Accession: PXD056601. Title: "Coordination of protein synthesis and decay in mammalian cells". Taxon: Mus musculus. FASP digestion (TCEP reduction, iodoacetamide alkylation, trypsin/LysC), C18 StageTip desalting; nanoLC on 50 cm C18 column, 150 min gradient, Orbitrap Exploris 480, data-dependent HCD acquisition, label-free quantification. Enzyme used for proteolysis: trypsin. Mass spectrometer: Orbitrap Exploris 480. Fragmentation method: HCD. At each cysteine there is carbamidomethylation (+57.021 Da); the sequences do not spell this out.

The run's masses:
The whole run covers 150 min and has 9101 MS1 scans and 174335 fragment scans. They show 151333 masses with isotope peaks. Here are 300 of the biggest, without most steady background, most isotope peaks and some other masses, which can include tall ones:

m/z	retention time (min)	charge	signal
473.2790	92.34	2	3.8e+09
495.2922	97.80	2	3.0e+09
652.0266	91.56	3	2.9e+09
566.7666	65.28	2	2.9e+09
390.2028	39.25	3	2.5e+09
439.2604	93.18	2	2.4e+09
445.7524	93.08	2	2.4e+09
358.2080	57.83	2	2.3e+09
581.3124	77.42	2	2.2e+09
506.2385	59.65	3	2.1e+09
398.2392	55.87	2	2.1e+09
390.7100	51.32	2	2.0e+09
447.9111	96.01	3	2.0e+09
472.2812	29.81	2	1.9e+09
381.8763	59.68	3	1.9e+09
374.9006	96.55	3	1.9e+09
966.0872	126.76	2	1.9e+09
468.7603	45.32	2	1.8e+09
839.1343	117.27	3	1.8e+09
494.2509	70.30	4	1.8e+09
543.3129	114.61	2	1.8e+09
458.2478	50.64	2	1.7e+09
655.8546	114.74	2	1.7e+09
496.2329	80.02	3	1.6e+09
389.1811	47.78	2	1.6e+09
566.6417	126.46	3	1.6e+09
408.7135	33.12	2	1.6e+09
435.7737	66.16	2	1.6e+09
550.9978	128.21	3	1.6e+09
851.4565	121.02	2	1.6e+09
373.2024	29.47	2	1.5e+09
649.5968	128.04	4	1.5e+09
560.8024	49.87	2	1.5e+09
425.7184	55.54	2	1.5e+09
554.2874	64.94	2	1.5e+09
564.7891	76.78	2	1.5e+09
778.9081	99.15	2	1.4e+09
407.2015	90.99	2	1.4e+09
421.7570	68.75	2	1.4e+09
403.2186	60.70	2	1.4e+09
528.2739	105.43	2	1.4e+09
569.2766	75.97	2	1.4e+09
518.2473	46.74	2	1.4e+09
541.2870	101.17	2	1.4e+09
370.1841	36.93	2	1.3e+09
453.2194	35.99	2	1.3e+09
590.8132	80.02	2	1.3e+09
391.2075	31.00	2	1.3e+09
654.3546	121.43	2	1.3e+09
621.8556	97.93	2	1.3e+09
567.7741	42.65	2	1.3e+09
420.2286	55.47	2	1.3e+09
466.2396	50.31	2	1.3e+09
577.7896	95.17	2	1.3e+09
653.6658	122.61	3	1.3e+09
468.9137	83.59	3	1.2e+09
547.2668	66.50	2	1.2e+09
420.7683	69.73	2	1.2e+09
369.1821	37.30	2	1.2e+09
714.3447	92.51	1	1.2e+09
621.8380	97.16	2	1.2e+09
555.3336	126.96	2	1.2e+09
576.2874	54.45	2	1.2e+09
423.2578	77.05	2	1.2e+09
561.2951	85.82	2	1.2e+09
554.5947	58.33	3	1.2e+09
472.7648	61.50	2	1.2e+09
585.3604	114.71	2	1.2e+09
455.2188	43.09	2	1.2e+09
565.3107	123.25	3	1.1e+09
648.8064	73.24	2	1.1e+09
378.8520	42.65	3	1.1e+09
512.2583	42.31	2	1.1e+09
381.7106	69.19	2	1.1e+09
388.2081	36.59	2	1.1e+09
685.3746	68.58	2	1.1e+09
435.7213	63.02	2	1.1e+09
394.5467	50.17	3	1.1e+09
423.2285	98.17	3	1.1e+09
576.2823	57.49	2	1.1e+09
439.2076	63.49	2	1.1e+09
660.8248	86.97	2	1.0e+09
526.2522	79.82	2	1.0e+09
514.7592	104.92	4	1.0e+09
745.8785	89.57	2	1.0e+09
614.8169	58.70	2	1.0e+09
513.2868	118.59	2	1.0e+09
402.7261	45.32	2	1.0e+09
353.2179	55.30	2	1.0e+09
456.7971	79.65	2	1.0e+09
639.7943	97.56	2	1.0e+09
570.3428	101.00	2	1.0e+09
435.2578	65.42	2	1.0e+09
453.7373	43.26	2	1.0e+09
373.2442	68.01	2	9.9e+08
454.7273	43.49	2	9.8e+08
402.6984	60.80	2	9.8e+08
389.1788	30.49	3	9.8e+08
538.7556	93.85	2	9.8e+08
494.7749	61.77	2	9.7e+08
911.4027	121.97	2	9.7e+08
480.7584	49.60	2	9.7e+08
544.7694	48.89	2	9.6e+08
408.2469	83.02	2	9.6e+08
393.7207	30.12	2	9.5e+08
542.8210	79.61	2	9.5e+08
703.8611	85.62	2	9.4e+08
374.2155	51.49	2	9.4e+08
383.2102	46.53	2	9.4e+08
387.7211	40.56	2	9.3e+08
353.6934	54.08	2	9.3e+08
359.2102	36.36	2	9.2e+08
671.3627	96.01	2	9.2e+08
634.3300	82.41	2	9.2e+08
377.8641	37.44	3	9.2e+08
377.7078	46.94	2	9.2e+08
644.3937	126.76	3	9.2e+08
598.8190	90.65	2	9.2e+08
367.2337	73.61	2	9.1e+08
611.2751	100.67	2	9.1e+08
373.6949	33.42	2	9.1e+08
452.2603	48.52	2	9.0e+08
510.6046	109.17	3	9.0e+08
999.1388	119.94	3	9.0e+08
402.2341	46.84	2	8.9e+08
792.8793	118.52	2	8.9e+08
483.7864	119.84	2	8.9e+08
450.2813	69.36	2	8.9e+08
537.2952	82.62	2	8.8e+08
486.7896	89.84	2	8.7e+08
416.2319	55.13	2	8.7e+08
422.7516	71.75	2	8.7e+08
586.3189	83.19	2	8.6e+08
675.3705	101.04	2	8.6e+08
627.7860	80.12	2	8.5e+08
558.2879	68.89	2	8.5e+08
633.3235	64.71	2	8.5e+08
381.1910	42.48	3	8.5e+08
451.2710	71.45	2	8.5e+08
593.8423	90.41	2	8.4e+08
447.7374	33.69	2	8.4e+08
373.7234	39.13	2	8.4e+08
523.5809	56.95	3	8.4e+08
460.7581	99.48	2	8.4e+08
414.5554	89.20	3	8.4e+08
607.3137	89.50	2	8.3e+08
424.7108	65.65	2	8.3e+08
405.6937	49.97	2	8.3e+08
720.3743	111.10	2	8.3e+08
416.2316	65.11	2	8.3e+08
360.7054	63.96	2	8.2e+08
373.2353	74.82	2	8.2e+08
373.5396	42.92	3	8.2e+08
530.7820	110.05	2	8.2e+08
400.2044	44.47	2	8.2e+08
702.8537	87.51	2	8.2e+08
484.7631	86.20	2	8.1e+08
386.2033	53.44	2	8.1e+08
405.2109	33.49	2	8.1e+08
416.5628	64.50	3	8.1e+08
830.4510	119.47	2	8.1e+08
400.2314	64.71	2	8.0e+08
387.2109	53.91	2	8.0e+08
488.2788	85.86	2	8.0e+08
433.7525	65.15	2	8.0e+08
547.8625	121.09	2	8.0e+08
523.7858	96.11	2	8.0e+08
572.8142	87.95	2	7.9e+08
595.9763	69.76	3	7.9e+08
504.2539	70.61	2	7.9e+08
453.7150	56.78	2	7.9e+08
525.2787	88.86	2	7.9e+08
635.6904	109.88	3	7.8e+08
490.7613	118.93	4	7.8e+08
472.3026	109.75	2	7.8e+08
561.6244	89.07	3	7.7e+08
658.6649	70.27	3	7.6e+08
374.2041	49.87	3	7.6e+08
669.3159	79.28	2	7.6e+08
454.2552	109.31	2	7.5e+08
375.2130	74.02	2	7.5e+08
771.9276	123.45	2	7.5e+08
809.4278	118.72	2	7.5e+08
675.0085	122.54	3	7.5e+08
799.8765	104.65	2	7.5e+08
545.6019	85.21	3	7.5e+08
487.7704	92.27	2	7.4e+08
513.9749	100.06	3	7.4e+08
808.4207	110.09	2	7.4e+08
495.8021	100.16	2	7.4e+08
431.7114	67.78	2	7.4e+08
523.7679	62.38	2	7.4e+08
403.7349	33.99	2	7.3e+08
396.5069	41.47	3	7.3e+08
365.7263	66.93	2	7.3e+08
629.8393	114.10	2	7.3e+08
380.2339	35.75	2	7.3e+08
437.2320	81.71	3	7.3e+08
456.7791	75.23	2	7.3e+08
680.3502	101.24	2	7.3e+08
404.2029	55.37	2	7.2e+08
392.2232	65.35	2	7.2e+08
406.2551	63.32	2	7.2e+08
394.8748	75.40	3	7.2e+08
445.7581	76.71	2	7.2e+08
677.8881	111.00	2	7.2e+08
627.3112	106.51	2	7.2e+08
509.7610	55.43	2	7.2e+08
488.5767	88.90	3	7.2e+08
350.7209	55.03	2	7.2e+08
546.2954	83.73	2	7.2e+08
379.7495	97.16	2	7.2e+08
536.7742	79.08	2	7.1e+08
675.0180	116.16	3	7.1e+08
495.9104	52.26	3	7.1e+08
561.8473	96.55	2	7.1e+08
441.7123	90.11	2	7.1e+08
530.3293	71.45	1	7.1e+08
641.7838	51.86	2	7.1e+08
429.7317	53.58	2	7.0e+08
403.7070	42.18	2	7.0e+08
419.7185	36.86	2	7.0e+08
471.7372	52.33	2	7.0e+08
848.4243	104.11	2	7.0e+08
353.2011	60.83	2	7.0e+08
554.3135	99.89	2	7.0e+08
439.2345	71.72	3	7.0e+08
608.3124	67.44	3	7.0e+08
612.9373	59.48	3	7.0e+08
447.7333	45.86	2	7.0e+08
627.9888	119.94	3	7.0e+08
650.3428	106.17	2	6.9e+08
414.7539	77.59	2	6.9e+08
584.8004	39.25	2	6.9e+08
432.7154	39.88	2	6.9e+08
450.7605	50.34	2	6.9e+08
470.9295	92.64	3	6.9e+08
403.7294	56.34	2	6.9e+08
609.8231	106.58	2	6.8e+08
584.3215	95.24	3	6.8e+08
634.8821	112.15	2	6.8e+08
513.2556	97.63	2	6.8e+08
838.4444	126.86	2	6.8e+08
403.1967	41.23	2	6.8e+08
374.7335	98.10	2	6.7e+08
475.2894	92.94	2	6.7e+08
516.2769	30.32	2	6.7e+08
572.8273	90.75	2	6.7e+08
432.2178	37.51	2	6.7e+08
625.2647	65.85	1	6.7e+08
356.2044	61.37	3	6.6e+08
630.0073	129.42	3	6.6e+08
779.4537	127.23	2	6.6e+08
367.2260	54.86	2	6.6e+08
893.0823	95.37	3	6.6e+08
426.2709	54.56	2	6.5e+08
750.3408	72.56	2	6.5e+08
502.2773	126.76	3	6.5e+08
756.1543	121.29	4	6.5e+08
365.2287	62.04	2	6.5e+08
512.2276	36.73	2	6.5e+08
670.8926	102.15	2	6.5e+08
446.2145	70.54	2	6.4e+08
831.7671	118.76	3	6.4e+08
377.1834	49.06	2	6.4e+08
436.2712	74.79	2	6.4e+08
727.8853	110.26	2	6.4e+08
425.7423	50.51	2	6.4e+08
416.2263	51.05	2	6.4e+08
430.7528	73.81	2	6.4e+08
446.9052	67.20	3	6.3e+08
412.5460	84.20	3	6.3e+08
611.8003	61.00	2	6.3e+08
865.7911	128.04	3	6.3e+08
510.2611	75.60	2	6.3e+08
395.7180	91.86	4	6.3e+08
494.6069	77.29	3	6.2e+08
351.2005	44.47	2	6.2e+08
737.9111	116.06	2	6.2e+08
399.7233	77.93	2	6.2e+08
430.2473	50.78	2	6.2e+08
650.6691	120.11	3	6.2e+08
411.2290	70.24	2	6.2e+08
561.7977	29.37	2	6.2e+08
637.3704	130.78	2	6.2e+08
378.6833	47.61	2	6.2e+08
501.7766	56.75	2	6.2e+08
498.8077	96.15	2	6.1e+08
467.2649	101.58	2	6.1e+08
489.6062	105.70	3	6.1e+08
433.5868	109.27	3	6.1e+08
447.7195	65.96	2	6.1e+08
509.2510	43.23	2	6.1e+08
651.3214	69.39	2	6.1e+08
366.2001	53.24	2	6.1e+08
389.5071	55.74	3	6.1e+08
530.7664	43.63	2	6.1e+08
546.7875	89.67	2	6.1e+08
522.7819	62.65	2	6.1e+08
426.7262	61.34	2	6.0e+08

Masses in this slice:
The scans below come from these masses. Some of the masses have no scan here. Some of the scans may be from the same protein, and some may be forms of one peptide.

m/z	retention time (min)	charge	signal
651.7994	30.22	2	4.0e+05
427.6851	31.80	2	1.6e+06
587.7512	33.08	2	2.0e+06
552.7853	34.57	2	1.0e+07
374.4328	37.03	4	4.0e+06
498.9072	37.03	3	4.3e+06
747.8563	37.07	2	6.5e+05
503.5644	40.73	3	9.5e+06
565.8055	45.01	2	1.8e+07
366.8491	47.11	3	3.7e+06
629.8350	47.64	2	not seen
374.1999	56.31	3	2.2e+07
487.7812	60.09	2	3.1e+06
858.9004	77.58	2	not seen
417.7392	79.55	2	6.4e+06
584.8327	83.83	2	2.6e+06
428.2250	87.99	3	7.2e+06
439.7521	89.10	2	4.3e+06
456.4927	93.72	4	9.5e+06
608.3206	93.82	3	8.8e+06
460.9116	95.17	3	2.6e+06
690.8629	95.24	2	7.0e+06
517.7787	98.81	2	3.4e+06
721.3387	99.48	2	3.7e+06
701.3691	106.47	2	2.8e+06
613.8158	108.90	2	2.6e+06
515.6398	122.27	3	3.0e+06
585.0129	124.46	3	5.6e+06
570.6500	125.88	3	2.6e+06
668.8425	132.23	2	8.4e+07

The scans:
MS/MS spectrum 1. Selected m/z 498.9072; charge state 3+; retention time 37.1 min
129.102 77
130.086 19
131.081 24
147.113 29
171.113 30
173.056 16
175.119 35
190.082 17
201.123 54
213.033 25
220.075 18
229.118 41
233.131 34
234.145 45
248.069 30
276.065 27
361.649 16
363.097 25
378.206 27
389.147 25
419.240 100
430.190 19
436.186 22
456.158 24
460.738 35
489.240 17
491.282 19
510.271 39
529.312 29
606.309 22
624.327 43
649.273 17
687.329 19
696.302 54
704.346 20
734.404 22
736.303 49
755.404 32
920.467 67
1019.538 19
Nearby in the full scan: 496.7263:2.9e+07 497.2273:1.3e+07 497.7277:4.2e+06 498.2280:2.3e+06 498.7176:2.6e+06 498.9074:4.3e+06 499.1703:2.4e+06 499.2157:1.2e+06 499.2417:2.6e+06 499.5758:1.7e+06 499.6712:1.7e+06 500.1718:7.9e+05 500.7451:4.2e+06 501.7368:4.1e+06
Top candidate: SCDLVGEKDKESK
Match confidence: 0.99
Ion assignments: 147.11 -> y1 | 234.15 -> y2 | 491.28 -> y4 | 606.31 -> y5 | 734.40 -> y6 | 920.47 -> y8 | 460.74 -> y8^2+ | 1019.54 -> y9 | 510.27 -> y9^2+ | 624.33 -> y11^2+ | 704.35 -> y12^2+ | 248.07 -> b2 | 363.10 -> b3 | 129.10 -> y1-H2O | 130.09 -> y1-NH3 | 220.08 -> a2 | 389.15 -> int. CDL | 430.19 -> int. GEKD

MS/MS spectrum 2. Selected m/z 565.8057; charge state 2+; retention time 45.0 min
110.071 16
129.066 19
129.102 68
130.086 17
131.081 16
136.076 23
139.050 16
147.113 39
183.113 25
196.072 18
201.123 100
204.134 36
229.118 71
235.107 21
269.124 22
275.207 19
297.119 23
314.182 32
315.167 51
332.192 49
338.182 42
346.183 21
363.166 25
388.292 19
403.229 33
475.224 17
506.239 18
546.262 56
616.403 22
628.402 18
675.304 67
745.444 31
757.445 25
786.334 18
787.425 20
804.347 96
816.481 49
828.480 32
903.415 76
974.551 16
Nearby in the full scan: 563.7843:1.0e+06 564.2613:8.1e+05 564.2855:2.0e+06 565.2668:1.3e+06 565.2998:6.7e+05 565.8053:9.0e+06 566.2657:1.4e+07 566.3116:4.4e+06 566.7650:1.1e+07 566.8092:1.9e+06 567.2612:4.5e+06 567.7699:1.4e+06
Top candidate: QEQELDIKK
Match confidence: 0.90
Ion assignments: 147.11 -> y1 | 275.21 -> y2 | 388.29 -> y3 | 616.40 -> y5 | 745.44 -> y6 | 129.10 -> y1-H2O | 130.09 -> y1-NH3

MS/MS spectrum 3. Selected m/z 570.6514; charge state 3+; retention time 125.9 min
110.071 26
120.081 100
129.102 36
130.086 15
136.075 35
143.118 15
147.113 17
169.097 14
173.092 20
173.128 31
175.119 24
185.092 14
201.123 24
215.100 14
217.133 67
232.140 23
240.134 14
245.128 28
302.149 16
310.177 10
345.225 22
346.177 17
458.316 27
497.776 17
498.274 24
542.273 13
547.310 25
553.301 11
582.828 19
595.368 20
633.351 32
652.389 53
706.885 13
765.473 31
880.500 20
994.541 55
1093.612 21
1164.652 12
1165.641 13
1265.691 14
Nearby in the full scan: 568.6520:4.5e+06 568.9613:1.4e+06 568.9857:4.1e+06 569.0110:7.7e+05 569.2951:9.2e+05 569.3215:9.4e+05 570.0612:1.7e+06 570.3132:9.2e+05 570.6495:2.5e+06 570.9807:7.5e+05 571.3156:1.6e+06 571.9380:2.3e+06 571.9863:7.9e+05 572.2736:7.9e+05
Top candidate: ISPFTAVNDLGHLLGR
Match confidence: 0.99
Ion assignments: 175.12 -> y1 | 232.14 -> y2 | 345.23 -> y3 | 595.37 -> y5 | 652.39 -> y6 | 765.47 -> y7 | 880.50 -> y8 | 994.54 -> y9 | 497.78 -> y9^2+ | 1093.61 -> y10 | 547.31 -> y10^2+ | 1164.65 -> y11 | 582.83 -> y11^2+ | 1265.69 -> y12 | 633.35 -> y12^2+ | 706.89 -> y13^2+ | 201.12 -> b2 | 173.13 -> a2 | 173.09 -> int. TA | 185.09 -> int. SP | 217.13 -> int. PF-CO | 245.13 -> int. PF | 346.18 -> int. PFT | 110.07 -> H immonium | 120.08 -> F immonium

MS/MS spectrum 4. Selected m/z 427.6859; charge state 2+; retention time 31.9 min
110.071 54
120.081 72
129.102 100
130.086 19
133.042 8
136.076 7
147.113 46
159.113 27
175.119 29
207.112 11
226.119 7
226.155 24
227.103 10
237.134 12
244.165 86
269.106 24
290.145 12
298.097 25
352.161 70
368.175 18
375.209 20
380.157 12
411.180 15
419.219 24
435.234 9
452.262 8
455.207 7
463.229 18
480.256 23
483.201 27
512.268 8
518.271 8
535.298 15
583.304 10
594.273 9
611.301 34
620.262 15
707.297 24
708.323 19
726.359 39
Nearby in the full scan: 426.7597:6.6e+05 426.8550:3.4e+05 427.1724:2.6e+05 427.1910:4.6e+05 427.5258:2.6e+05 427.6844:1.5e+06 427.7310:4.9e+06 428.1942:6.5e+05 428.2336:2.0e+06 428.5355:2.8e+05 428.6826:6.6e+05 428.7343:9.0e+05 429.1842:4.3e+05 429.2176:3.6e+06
Top candidate: FSSQDDR
Match confidence: 0.99
Ion assignments: 175.12 -> y1 | 290.15 -> y2 | 620.26 -> y5 | 707.30 -> y6 | 207.11 -> a2 | 120.08 -> F immonium
Likely interfering peptide: KDVHMPK, 2+, precursor 427.73. Ions: 147.11 -> y1 | 244.17 -> y2 | 375.21 -> y3 | 480.26 -> b4 | 512.27 -> y4 | 611.30 -> b5 | 726.36 -> y6

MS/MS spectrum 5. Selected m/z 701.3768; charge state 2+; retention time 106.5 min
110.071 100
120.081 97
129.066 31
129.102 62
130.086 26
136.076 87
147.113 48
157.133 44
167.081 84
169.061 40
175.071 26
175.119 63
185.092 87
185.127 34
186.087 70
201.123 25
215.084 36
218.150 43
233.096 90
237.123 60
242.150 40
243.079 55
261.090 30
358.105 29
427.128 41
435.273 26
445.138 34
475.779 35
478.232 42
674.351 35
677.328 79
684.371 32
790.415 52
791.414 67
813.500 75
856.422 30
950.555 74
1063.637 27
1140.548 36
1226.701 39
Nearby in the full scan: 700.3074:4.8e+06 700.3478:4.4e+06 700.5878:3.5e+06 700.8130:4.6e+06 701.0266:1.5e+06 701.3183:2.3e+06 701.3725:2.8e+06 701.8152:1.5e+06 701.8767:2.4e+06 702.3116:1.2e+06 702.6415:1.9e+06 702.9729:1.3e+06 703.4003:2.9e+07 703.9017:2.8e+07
Top candidate: IAGVDYVYFVQK
Match confidence: 0.90
Ion assignments: 147.11 -> y1 | 684.37 -> y5 | 185.13 -> b2 | 242.15 -> b3 | 129.10 -> y1-H2O | 130.09 -> y1-NH3 | 157.13 -> a2 | 120.08 -> F immonium | 136.08 -> Y immonium
Likely interfering peptide: GQNACTEIYIHGLGLAINR, 3+, precursor 700.69. Ions: 175.12 -> y1 | 186.09 -> b2 | 813.50 -> y8 | 950.56 -> y9 | 1063.64 -> y10 | 1226.70 -> y11

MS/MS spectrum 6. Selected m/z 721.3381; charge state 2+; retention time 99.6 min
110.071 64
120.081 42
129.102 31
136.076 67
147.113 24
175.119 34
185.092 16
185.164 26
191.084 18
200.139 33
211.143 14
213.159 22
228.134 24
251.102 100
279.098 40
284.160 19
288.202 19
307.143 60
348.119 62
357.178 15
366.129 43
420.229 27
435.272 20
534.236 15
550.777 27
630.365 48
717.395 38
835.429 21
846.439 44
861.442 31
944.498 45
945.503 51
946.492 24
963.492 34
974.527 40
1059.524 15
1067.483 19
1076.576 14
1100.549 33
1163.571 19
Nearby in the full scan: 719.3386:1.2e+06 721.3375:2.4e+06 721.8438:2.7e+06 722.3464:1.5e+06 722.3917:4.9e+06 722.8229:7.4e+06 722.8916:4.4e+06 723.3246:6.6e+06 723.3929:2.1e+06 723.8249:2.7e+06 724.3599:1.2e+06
Top candidate: DYSMVESPLICK
Match confidence: 0.99
Ion assignments: 147.11 -> y1 | 307.14 -> y2 | 420.23 -> y3 | 630.37 -> y5 | 717.40 -> y6 | 846.44 -> y7 | 945.50 -> y8 | 1163.57 -> y10 | 279.10 -> b2 | 366.13 -> b3 | 129.10 -> y1-H2O | 1059.52 -> y9-NH3 | 348.12 -> b3-H2O | 251.10 -> a2 | 185.09 -> int. SP | 211.14 -> int. PL | 136.08 -> Y immonium
Likely interfering peptide: NLLHQDAVDLFR, 2+, precursor 720.88. Ions: 175.12 -> y1 | 228.13 -> b2 | 435.27 -> y3 | 835.43 -> y7 | 963.49 -> y8 | 1100.55 -> y9

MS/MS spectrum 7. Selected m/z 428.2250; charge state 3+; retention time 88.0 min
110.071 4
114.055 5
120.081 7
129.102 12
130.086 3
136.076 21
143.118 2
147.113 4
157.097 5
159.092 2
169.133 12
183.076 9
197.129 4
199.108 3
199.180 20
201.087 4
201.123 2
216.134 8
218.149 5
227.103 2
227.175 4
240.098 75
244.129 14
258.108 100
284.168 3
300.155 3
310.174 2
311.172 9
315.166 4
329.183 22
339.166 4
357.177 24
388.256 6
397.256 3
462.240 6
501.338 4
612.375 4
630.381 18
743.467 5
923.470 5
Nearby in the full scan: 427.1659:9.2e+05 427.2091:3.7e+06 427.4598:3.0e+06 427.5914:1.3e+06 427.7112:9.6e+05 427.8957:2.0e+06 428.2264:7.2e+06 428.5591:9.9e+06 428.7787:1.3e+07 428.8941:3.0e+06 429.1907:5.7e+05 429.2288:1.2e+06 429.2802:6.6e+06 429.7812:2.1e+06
Top candidate: YPVPENWLHK
Match confidence: 0.90
Ion assignments: 147.11 -> y1 | 284.17 -> y2 | 397.26 -> y3 | 923.47 -> y7 | 462.24 -> y7^2+ | 129.10 -> y1-H2O | 130.09 -> y1-NH3 | 110.07 -> H immonium | 136.08 -> Y immonium | 159.09 -> W immonium

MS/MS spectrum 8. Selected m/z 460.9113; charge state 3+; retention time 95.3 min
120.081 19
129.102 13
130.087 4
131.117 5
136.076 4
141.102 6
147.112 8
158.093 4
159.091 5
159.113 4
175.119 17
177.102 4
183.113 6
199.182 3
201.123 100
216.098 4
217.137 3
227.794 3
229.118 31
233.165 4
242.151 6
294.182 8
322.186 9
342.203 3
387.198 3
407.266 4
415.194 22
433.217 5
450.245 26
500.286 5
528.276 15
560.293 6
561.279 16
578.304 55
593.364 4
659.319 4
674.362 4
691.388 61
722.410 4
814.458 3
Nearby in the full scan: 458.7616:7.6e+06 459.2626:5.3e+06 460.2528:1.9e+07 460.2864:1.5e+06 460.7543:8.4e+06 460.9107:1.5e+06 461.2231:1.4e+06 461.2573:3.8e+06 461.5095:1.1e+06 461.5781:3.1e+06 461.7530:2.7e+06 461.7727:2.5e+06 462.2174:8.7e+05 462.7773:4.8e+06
Top candidate: REEIMESVLFK
Match confidence: 0.99
Ion assignments: 147.11 -> y1 | 294.18 -> y2 | 407.27 -> y3 | 593.36 -> y5 | 722.41 -> y6 | 415.19 -> b3 | 528.28 -> b4 | 659.32 -> b5 | 129.10 -> y1-H2O | 130.09 -> y1-NH3 | 387.20 -> a3 | 500.29 -> a4 | 120.08 -> F immonium

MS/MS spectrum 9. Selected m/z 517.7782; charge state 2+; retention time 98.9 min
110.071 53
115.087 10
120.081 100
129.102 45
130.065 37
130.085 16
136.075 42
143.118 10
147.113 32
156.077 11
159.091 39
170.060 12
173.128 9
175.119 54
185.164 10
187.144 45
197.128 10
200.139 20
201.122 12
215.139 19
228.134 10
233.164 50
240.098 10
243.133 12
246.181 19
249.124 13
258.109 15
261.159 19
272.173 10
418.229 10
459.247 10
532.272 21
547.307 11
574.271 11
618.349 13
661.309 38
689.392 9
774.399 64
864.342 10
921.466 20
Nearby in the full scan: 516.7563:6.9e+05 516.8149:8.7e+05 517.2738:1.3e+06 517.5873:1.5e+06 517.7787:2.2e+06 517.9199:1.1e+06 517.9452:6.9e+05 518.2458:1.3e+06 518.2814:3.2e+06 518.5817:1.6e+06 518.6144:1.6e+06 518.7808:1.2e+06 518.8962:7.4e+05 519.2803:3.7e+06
Top candidate: LFIEELDR
Match confidence: 0.99
Ion assignments: 175.12 -> y1 | 532.27 -> y4 | 661.31 -> y5 | 774.40 -> y6 | 921.47 -> y7 | 261.16 -> b2 | 233.16 -> a2 | 120.08 -> F immonium

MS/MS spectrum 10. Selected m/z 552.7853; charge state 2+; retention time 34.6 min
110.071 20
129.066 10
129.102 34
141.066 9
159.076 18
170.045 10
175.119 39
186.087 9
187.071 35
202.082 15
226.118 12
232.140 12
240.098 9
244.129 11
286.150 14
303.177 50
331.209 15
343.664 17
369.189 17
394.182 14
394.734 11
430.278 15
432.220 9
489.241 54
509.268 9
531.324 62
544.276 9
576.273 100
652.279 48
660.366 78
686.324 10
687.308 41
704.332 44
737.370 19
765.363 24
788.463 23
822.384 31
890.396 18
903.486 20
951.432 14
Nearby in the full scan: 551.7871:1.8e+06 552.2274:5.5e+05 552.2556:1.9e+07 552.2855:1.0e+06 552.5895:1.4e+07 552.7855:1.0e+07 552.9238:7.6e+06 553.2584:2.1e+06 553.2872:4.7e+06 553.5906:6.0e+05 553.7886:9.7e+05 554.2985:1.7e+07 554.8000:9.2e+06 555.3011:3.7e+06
Top candidate: SNDKETVVGR
Match confidence: 0.99
Ion assignments: 175.12 -> y1 | 232.14 -> y2 | 331.21 -> y3 | 430.28 -> y4 | 531.32 -> y5 | 660.37 -> y6 | 788.46 -> y7 | 394.73 -> y7^2+ | 903.49 -> y8 | 509.27 -> y9^2+ | 202.08 -> b2 | 544.28 -> p-NH3^2+
Likely interfering peptide: GQAHGSGGLGEQSGEQR, 3+, precursor 552.26. Ions: 186.09 -> b2 | 303.18 -> y2 | 394.18 -> b4 | 432.22 -> y3 | 489.24 -> y4 | 576.27 -> y5 | 652.28 -> b8 | 704.33 -> y6 | 765.36 -> b9 | 822.38 -> b10 | 890.40 -> y8 | 951.43 -> b11

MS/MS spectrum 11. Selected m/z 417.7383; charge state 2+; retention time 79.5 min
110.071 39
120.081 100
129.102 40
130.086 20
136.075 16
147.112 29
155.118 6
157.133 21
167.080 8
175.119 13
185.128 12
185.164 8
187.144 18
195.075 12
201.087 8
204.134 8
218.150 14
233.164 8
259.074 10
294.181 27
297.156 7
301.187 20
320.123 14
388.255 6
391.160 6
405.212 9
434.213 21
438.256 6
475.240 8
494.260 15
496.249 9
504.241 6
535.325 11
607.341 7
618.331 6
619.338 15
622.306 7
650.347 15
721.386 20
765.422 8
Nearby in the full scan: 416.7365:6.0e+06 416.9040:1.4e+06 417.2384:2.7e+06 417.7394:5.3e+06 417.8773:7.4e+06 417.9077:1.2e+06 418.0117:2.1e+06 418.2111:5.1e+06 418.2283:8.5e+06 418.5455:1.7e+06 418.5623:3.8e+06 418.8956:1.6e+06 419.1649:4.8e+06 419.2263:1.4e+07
Top candidate: LADFGLAK
Match confidence: 0.95
Ion assignments: 147.11 -> y1 | 218.15 -> y2 | 388.26 -> y4 | 535.33 -> y5 | 650.35 -> y6 | 721.39 -> y7 | 185.13 -> b2 | 504.24 -> b5 | 129.10 -> y1-H2O | 130.09 -> y1-NH3 | 157.13 -> a2 | 320.12 -> int. DFG | 391.16 -> int. ADFG | 120.08 -> F immonium

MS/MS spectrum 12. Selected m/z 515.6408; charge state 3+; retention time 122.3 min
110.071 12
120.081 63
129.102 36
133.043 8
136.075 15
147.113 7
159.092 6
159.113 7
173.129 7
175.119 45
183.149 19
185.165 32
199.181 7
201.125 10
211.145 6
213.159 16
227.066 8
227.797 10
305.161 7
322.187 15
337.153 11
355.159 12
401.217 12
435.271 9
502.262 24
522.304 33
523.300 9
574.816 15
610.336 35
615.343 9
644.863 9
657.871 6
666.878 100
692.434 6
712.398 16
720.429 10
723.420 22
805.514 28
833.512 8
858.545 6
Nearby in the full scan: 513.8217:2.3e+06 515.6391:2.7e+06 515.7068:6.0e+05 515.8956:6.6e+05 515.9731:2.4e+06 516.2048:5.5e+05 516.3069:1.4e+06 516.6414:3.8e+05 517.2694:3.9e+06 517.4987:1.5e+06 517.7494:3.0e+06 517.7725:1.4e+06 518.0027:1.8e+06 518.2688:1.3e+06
Top candidate: no peptide assigned

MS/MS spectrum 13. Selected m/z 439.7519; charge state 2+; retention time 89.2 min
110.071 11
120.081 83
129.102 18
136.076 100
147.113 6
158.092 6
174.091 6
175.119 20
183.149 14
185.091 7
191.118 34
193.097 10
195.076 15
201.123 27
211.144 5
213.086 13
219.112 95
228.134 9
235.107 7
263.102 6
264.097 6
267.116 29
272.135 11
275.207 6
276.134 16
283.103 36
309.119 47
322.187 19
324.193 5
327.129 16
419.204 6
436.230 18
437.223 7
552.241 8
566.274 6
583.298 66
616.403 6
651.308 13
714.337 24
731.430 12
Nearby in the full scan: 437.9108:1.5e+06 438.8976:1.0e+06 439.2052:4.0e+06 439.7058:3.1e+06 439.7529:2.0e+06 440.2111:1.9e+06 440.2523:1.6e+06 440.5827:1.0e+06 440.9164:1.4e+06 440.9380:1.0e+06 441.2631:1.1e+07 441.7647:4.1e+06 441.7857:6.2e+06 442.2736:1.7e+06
Top candidate: FDELVKK
Match confidence: 0.50
Next best: other, probability 0.50
Ion assignments: 147.11 -> y1 | 275.21 -> y2 | 616.40 -> y5 | 731.43 -> y6 | 263.10 -> b2 | 129.10 -> y1-H2O | 235.11 -> a2 | 120.08 -> F immonium

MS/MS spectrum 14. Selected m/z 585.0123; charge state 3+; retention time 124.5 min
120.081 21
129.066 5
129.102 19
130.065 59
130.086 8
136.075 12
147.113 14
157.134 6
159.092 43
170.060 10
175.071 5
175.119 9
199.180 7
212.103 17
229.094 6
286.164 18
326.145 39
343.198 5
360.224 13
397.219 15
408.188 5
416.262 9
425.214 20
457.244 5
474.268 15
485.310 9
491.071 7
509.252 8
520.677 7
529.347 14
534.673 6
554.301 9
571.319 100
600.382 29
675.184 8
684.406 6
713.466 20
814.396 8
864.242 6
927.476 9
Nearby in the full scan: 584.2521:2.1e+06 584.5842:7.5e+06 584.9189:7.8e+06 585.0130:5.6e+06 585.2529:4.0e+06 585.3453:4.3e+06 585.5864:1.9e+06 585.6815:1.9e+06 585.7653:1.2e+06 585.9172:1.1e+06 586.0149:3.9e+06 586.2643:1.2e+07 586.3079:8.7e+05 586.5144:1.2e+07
Top candidate: LKDPSGSELLLAILQR
Match confidence: 0.90
Ion assignments: 175.12 -> y1 | 416.26 -> y3 | 529.35 -> y4 | 600.38 -> y5 | 713.47 -> y6 | 814.40 -> b8 | 927.48 -> b9

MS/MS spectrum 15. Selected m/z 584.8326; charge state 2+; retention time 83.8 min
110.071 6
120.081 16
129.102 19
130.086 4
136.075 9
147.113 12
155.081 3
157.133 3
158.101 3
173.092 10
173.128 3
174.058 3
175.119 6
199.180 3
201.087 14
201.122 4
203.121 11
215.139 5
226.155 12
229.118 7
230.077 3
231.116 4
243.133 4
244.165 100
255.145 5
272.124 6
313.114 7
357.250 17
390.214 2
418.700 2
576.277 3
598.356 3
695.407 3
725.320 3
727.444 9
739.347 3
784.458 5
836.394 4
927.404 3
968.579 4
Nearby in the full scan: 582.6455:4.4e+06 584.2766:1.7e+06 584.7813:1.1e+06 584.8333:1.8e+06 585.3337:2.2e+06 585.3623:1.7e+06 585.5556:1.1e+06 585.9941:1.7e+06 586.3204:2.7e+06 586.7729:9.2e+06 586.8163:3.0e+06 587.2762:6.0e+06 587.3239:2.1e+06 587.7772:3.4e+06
Top candidate: AEALEQGILPK
Match confidence: 0.99
Ion assignments: 147.11 -> y1 | 244.17 -> y2 | 357.25 -> y3 | 784.46 -> y7 | 968.58 -> y9 | 201.09 -> b2 | 272.12 -> b3 | 129.10 -> y1-H2O | 130.09 -> y1-NH3 | 226.16 -> y2-H2O | 173.09 -> a2 | 215.14 -> int. LE-CO | 243.13 -> int. LE

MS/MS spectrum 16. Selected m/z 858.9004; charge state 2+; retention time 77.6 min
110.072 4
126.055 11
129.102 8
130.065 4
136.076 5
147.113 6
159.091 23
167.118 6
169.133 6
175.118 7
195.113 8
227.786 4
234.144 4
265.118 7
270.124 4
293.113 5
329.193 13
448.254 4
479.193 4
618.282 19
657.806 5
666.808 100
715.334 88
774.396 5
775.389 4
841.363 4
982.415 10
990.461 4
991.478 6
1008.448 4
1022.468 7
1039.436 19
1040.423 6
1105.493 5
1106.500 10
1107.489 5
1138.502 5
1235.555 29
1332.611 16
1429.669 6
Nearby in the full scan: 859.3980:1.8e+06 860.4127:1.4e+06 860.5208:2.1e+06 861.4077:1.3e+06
Top candidate: WTPPPVGPSETCSSSK
Match confidence: 0.99
Ion assignments: 147.11 -> y1 | 234.14 -> y2 | 982.42 -> y9 | 1039.44 -> y10 | 1138.50 -> y11 | 1235.56 -> y12 | 618.28 -> y12^2+ | 1332.61 -> y13 | 666.81 -> y13^2+ | 1429.67 -> y14 | 715.33 -> y14^2+ | 129.10 -> y1-H2O | 657.81 -> y13-H2O^2+ | 270.12 -> b2-H2O | 167.12 -> int. PP-CO | 195.11 -> int. PP | 448.25 -> int. PPPVG | 159.09 -> W immonium
Likely interfering peptide: EYWMDSEGEMKPGR, 2+, precursor 857.86. Ions: 175.12 -> y1 | 293.11 -> b2 | 329.19 -> y3 | 479.19 -> b3 | 774.40 -> y7 | 990.46 -> y9 | 1105.49 -> y10

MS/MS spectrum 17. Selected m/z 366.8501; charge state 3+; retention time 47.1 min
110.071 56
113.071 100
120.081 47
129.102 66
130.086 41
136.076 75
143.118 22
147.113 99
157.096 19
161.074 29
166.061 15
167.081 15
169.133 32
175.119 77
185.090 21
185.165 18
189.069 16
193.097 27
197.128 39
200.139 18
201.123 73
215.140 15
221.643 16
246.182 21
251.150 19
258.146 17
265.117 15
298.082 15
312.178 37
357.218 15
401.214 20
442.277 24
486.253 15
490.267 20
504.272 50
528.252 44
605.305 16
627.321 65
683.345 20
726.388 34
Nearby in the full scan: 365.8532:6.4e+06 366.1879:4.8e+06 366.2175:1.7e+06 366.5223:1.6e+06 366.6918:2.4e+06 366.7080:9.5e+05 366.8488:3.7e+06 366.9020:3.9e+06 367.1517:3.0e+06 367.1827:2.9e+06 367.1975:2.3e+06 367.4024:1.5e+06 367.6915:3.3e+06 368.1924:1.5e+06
Top candidate: GMSPVVSEHR
Match confidence: 0.99
Ion assignments: 175.12 -> y1 | 312.18 -> y2 | 528.25 -> y4 | 627.32 -> y5 | 726.39 -> y6 | 189.07 -> b2 | 161.07 -> a2 | 110.07 -> H immonium

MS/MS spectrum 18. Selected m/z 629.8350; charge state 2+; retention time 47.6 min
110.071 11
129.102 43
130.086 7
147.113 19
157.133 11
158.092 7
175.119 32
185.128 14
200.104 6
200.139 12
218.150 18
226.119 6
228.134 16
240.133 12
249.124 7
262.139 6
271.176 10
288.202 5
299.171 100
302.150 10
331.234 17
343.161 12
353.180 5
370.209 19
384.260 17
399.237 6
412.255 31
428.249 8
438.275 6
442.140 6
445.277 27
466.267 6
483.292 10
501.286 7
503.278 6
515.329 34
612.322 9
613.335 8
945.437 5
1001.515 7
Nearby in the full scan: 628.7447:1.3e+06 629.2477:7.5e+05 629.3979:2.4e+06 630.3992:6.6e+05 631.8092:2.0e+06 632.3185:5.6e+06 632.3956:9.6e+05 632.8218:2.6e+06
Top candidate: EKEQQLLQDK
Match confidence: 0.90
Ion assignments: 147.11 -> y1 | 262.14 -> y2 | 503.28 -> y4 | 1001.52 -> y8 | 129.10 -> y1-H2O | 130.09 -> y1-NH3 | 240.13 -> b2-H2O

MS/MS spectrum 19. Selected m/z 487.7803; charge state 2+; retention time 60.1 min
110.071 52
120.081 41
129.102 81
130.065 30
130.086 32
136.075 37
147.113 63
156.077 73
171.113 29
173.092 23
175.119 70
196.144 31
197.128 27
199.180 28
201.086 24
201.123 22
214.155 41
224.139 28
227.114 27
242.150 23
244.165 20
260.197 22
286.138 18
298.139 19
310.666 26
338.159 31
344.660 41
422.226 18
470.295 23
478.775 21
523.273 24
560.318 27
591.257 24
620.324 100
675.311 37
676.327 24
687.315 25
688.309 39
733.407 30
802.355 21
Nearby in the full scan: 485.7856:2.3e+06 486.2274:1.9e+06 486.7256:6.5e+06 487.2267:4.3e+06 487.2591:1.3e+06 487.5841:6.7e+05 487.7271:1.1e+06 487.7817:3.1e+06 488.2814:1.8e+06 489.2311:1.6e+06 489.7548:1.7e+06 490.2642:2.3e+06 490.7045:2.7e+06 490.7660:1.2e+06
Top candidate: QLLPTSSTK
Match confidence: 0.99
Ion assignments: 147.11 -> y1 | 422.23 -> y4 | 523.27 -> y5 | 620.32 -> y6 | 310.67 -> y6^2+ | 733.41 -> y7 | 242.15 -> b2 | 129.10 -> y1-H2O | 130.09 -> y1-NH3 | 224.14 -> b2-H2O | 214.16 -> a2 | 478.78 -> p-H2O^2+ | 286.14 -> int. PTS

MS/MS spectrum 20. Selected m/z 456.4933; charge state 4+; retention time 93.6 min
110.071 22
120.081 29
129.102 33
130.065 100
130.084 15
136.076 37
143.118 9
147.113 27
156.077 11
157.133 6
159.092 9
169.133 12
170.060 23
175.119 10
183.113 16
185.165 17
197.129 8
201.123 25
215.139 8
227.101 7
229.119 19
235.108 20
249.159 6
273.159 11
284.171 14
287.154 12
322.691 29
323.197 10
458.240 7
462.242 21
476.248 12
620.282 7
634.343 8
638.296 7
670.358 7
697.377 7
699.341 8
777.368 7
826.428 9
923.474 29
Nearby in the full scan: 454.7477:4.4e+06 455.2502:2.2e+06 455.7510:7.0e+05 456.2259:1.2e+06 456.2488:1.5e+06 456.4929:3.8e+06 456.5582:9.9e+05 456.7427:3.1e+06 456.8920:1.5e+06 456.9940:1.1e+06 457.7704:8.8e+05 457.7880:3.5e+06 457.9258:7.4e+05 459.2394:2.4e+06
Relative to scan 7, this peptide measures about 540.29 Da heavier. The peaks in common include scan 7's y1, y2, y7 and y7^2+.
Top candidate: LDPSKYPVPENWLHK
Match confidence: 0.90
Ion assignments: 147.11 -> y1 | 284.17 -> y2 | 697.38 -> y5 | 826.43 -> y6 | 923.47 -> y7 | 462.24 -> y7^2+ | 229.12 -> b2 | 129.10 -> y1-H2O | 130.08 -> y1-NH3 | 201.12 -> a2 | 476.25 -> int. PSKY | 777.37 -> int. PENWLH | 110.07 -> H immonium | 136.08 -> Y immonium | 159.09 -> W immonium

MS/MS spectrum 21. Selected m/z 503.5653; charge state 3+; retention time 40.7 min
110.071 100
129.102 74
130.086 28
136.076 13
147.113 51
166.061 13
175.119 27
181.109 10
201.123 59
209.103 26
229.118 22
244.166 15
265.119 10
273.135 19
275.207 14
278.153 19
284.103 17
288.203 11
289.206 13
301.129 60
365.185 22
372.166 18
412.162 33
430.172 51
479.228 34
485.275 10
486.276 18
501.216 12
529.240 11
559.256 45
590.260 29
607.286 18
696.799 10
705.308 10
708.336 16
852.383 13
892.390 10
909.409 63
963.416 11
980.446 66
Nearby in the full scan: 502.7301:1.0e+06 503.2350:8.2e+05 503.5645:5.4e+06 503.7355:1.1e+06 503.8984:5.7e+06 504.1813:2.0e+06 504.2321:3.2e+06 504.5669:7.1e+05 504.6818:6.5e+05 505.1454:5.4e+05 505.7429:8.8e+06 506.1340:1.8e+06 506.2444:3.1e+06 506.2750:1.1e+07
Top candidate: VEYHAGGSTQNSMK
Match confidence: 0.99
Ion assignments: 147.11 -> y1 | 278.15 -> y2 | 365.19 -> y3 | 479.23 -> y4 | 607.29 -> y5 | 708.34 -> y6 | 852.38 -> y8 | 909.41 -> y9 | 980.45 -> y10 | 559.26 -> y11^2+ | 705.31 -> y13^2+ | 229.12 -> b2 | 529.24 -> b4 | 129.10 -> y1-H2O | 130.09 -> y1-NH3 | 590.26 -> y5-NH3 | 892.39 -> y9-NH3 | 963.42 -> y10-NH3 | 696.80 -> y13-NH3^2+ | 201.12 -> a2 | 181.11 -> int. HA-CO | 209.10 -> int. HA | 273.14 -> int. YH-CO | 301.13 -> int. YH | 372.17 -> int. YHA | 412.16 -> int. EYH-H2O | 430.17 -> int. EYH | 110.07 -> H immonium | 136.08 -> Y immonium

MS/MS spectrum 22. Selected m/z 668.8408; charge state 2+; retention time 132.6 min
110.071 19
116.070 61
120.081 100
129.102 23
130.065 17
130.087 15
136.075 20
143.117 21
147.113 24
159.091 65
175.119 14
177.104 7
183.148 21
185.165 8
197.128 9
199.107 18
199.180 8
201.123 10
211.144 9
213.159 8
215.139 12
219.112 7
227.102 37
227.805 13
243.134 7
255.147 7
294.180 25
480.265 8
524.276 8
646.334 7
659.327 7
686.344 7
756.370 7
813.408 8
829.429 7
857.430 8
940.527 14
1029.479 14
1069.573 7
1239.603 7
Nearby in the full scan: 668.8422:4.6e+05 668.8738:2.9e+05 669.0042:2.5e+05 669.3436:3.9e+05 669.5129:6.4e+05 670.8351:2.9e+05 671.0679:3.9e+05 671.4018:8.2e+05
Top candidate: PPITDWFWFK
Match confidence: 0.99
Ion assignments: 147.11 -> y1 | 294.18 -> y2 | 480.27 -> y3 | 813.41 -> y5 | 1029.48 -> y7 | 1239.60 -> y9 | 524.28 -> b5 | 857.43 -> b7 | 129.10 -> y1-H2O | 130.09 -> y1-NH3 | 177.10 -> b2-H2O | 829.43 -> a7 | 183.15 -> int. PI-CO | 197.13 -> int. IT-H2O | 211.14 -> int. PI | 215.14 -> int. IT | 120.08 -> F immonium | 159.09 -> W immonium

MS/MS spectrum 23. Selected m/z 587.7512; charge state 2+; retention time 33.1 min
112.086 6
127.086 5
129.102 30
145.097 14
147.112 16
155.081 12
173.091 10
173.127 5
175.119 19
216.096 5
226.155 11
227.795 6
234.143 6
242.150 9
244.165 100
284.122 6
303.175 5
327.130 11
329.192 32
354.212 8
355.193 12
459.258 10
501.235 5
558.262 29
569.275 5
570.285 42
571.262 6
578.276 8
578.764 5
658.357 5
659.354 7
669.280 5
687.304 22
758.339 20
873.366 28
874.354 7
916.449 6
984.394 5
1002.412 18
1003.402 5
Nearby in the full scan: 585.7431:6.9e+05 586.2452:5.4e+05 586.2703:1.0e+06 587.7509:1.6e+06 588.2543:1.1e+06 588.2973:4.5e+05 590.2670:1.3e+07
Top candidate: ATEDAEGGDGPR
Match confidence: 0.99
Ion assignments: 175.12 -> y1 | 329.19 -> y3 | 501.24 -> y5 | 558.26 -> y6 | 687.30 -> y7 | 758.34 -> y8 | 873.37 -> y9 | 1002.41 -> y10 | 173.09 -> b2 | 984.39 -> y10-H2O | 155.08 -> b2-H2O | 284.12 -> b3-H2O | 145.10 -> a2 | 327.13 -> int. GDGP | 112.09 -> R-NH3 immonium

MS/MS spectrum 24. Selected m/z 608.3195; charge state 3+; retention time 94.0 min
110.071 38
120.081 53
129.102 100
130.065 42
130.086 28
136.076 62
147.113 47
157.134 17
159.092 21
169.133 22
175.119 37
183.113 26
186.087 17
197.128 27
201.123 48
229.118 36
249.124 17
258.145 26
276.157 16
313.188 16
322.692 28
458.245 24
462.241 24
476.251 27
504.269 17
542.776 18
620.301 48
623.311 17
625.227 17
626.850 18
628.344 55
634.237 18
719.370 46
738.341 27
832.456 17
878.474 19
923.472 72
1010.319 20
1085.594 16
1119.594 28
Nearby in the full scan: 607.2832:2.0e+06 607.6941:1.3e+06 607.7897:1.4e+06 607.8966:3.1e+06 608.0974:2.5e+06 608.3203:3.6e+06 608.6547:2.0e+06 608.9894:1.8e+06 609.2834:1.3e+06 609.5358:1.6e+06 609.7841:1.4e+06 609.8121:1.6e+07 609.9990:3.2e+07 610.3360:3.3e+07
Same neutral mass as scan 20, in a different charge state and at about the same time. Recurring here: scan 20's b2, y1, y7 and y7^2+.
Top candidate: LDPSKYPVPENWLHK
Match confidence: 0.90
Ion assignments: 147.11 -> y1 | 923.47 -> y7 | 462.24 -> y7^2+ | 1119.59 -> y9 | 229.12 -> b2 | 129.10 -> y1-H2O | 130.09 -> y1-NH3 | 201.12 -> a2 | 313.19 -> int. PSK | 476.25 -> int. PSKY | 110.07 -> H immonium | 136.08 -> Y immonium | 159.09 -> W immonium

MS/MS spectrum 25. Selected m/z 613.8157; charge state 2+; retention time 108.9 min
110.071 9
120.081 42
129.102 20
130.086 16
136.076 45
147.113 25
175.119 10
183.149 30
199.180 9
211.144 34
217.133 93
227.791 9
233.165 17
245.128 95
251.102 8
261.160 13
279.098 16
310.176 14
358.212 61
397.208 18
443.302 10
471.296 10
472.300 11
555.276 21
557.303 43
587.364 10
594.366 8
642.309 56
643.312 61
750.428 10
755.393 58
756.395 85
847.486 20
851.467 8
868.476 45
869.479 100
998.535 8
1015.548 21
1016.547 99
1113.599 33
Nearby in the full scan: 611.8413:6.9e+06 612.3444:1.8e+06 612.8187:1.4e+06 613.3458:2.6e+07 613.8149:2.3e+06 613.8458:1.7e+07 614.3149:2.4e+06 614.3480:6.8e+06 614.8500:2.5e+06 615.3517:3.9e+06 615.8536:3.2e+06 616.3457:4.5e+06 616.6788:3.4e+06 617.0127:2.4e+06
Top candidate: YDTPYIIWR
Match confidence: 0.90
Ion assignments: 175.12 -> y1 | 587.36 -> y4 | 750.43 -> y5 | 847.49 -> y6 | 279.10 -> b2 | 251.10 -> a2 | 136.08 -> Y immonium

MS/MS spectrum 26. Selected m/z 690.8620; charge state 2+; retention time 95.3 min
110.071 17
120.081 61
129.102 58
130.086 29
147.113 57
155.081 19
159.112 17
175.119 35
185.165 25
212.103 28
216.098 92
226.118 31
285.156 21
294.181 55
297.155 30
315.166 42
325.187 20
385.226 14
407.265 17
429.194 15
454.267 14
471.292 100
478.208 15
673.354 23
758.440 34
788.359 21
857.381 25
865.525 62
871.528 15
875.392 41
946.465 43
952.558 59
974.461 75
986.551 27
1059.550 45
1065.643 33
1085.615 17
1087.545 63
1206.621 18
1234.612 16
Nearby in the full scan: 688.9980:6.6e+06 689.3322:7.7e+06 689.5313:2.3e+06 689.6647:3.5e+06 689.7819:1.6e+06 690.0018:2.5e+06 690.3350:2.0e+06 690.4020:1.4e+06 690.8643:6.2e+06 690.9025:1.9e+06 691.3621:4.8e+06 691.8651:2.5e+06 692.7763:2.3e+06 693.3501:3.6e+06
The same neutral mass as scan 8, at another charge and at about the same time. The peaks in common include that scan's y1, y2 and y3.
Top candidate: REEIMESVLFK
Match confidence: 0.99
Ion assignments: 147.11 -> y1 | 294.18 -> y2 | 407.27 -> y3 | 788.36 -> b6 | 875.39 -> b7 | 974.46 -> b8 | 1087.55 -> b9 | 1234.61 -> b10 | 129.10 -> y1-H2O | 130.09 -> y1-NH3 | 857.38 -> b7-H2O | 429.19 -> b7-H2O^2+ | 946.47 -> a8 | 1059.55 -> a9 | 1206.62 -> a10 | 120.08 -> F immonium
Likely interfering peptide: SQVISPPLAQAIR, 2+, precursor 690.40. Ions: 175.12 -> y1 | 216.10 -> b2 | 315.17 -> b3 | 865.53 -> y8 | 952.56 -> y9 | 1065.64 -> y10

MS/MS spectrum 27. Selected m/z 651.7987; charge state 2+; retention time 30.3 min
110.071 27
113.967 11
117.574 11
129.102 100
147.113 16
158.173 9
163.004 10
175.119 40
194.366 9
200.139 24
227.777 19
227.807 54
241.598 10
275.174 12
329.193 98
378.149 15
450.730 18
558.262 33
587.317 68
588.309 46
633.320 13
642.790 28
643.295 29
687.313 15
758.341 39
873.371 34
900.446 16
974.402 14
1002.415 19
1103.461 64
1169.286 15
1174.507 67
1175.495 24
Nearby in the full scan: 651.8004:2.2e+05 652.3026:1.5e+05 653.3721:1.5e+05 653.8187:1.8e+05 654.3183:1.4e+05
Relative to scan 23, the neutral mass is about 128.10 Da heavier. Recurring here: that scan's y1, y3, y6, y7, y8, y9 and y10.
Top candidate: KATEDAEGGDGPR
Match confidence: 0.99
Ion assignments: 175.12 -> y1 | 329.19 -> y3 | 558.26 -> y6 | 687.31 -> y7 | 758.34 -> y8 | 873.37 -> y9 | 1002.42 -> y10 | 1103.46 -> y11 | 1174.51 -> y12 | 200.14 -> b2 | 974.40 -> b10 | 642.79 -> p-H2O^2+ | 643.30 -> p-NH3^2+

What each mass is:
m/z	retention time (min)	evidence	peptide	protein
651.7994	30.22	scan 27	KATEDAEGGDGPR	Pnisr
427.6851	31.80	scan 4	FSSQDDR	Pnisr
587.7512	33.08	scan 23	ATEDAEGGDGPR	Pnisr
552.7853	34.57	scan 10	SNDKETVVGR	M6pr
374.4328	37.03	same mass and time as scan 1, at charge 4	SCDLVGEKDKESK	M6pr
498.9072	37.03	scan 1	SCDLVGEKDKESK	M6pr
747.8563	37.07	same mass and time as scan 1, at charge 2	SCDLVGEKDKESK	M6pr
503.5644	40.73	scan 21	VEYHAGGSTQNSMK	Adk
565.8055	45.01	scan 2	QEQELDIKK	Nck1
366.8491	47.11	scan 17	GMSPVVSEHR	Atxn2
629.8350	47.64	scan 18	EKEQQLLQDK	Pnisr
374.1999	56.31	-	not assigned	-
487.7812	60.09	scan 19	QLLPTSSTK	Slain2
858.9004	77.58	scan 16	WTPPPVGPSETCSSSK	Sec14l1
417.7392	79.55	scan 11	LADFGLAK	Cdk7 (or a close relative)
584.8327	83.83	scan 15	AEALEQGILPK	Cdk7
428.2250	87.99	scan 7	YPVPENWLHK	Fen1
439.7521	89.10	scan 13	FDELVKK (uncertain)	Adk, if the peptide is right
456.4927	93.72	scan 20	LDPSKYPVPENWLHK	Fen1
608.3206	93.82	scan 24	LDPSKYPVPENWLHK	Fen1
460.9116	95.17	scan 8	REEIMESVLFK	Atxn2
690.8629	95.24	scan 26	REEIMESVLFK	Atxn2
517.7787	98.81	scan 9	LFIEELDR	Eef2kmt
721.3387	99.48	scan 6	DYSMVESPLICK	Sec14l1
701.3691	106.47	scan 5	IAGVDYVYFVQK	Sec14l1
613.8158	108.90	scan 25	YDTPYIIWR	Gramd4
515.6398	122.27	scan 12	not assigned	-
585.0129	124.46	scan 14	LKDPSGSELLLAILQR	Eef2kmt
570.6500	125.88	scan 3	ISPFTAVNDLGHLLGR	Ndufaf5
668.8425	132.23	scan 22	PPITDWFWFK	Bsg

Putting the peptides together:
- Scans 1 and 10: 2 peptides of Cation-dependent mannose-6-phosphate receptor (M6pr, P24668). These scans cover residues 32-44 and 97-106 of its 278 residues.
- Scans 4, 18, 23 and 27: 4 peptides of Arginine/serine-rich protein PNISR (Pnisr, A2AJT4). These scans cover residues 269-281, 430-439 and 704-710 of its 805 residues.
- Scans 5, 6 and 16: 3 peptides of SEC14-like protein 1 (Sec14l1, A8Y5H7). These scans cover residues 72-83, 181-196 and 604-615 of its 715 residues.
- Scans 7, 20 and 24: 2 peptides of Flap endonuclease 1 (Fen1, P39749). These scans cover residues 261-275 of its 378 residues.
- Scans 8, 17 and 26: 2 peptides of Ataxin-2 (Atxn2, O70305). These scans cover residues 291-301 and 751-760 of its 1285 residues.
- Scans 9 and 14: 2 peptides of Protein-lysine N-methyltransferase EEF2KMT (Eef2kmt, Q3UZW7). These scans cover residues 38-53 and 291-298 of its 335 residues.
- Scans 11 and 15: 2 peptides of Cyclin-dependent kinase 7 (Cdk7, Q03147). These scans cover residues 153-160 and 332-342 of its 346 residues. 1 of the peptides could also come from a close relative.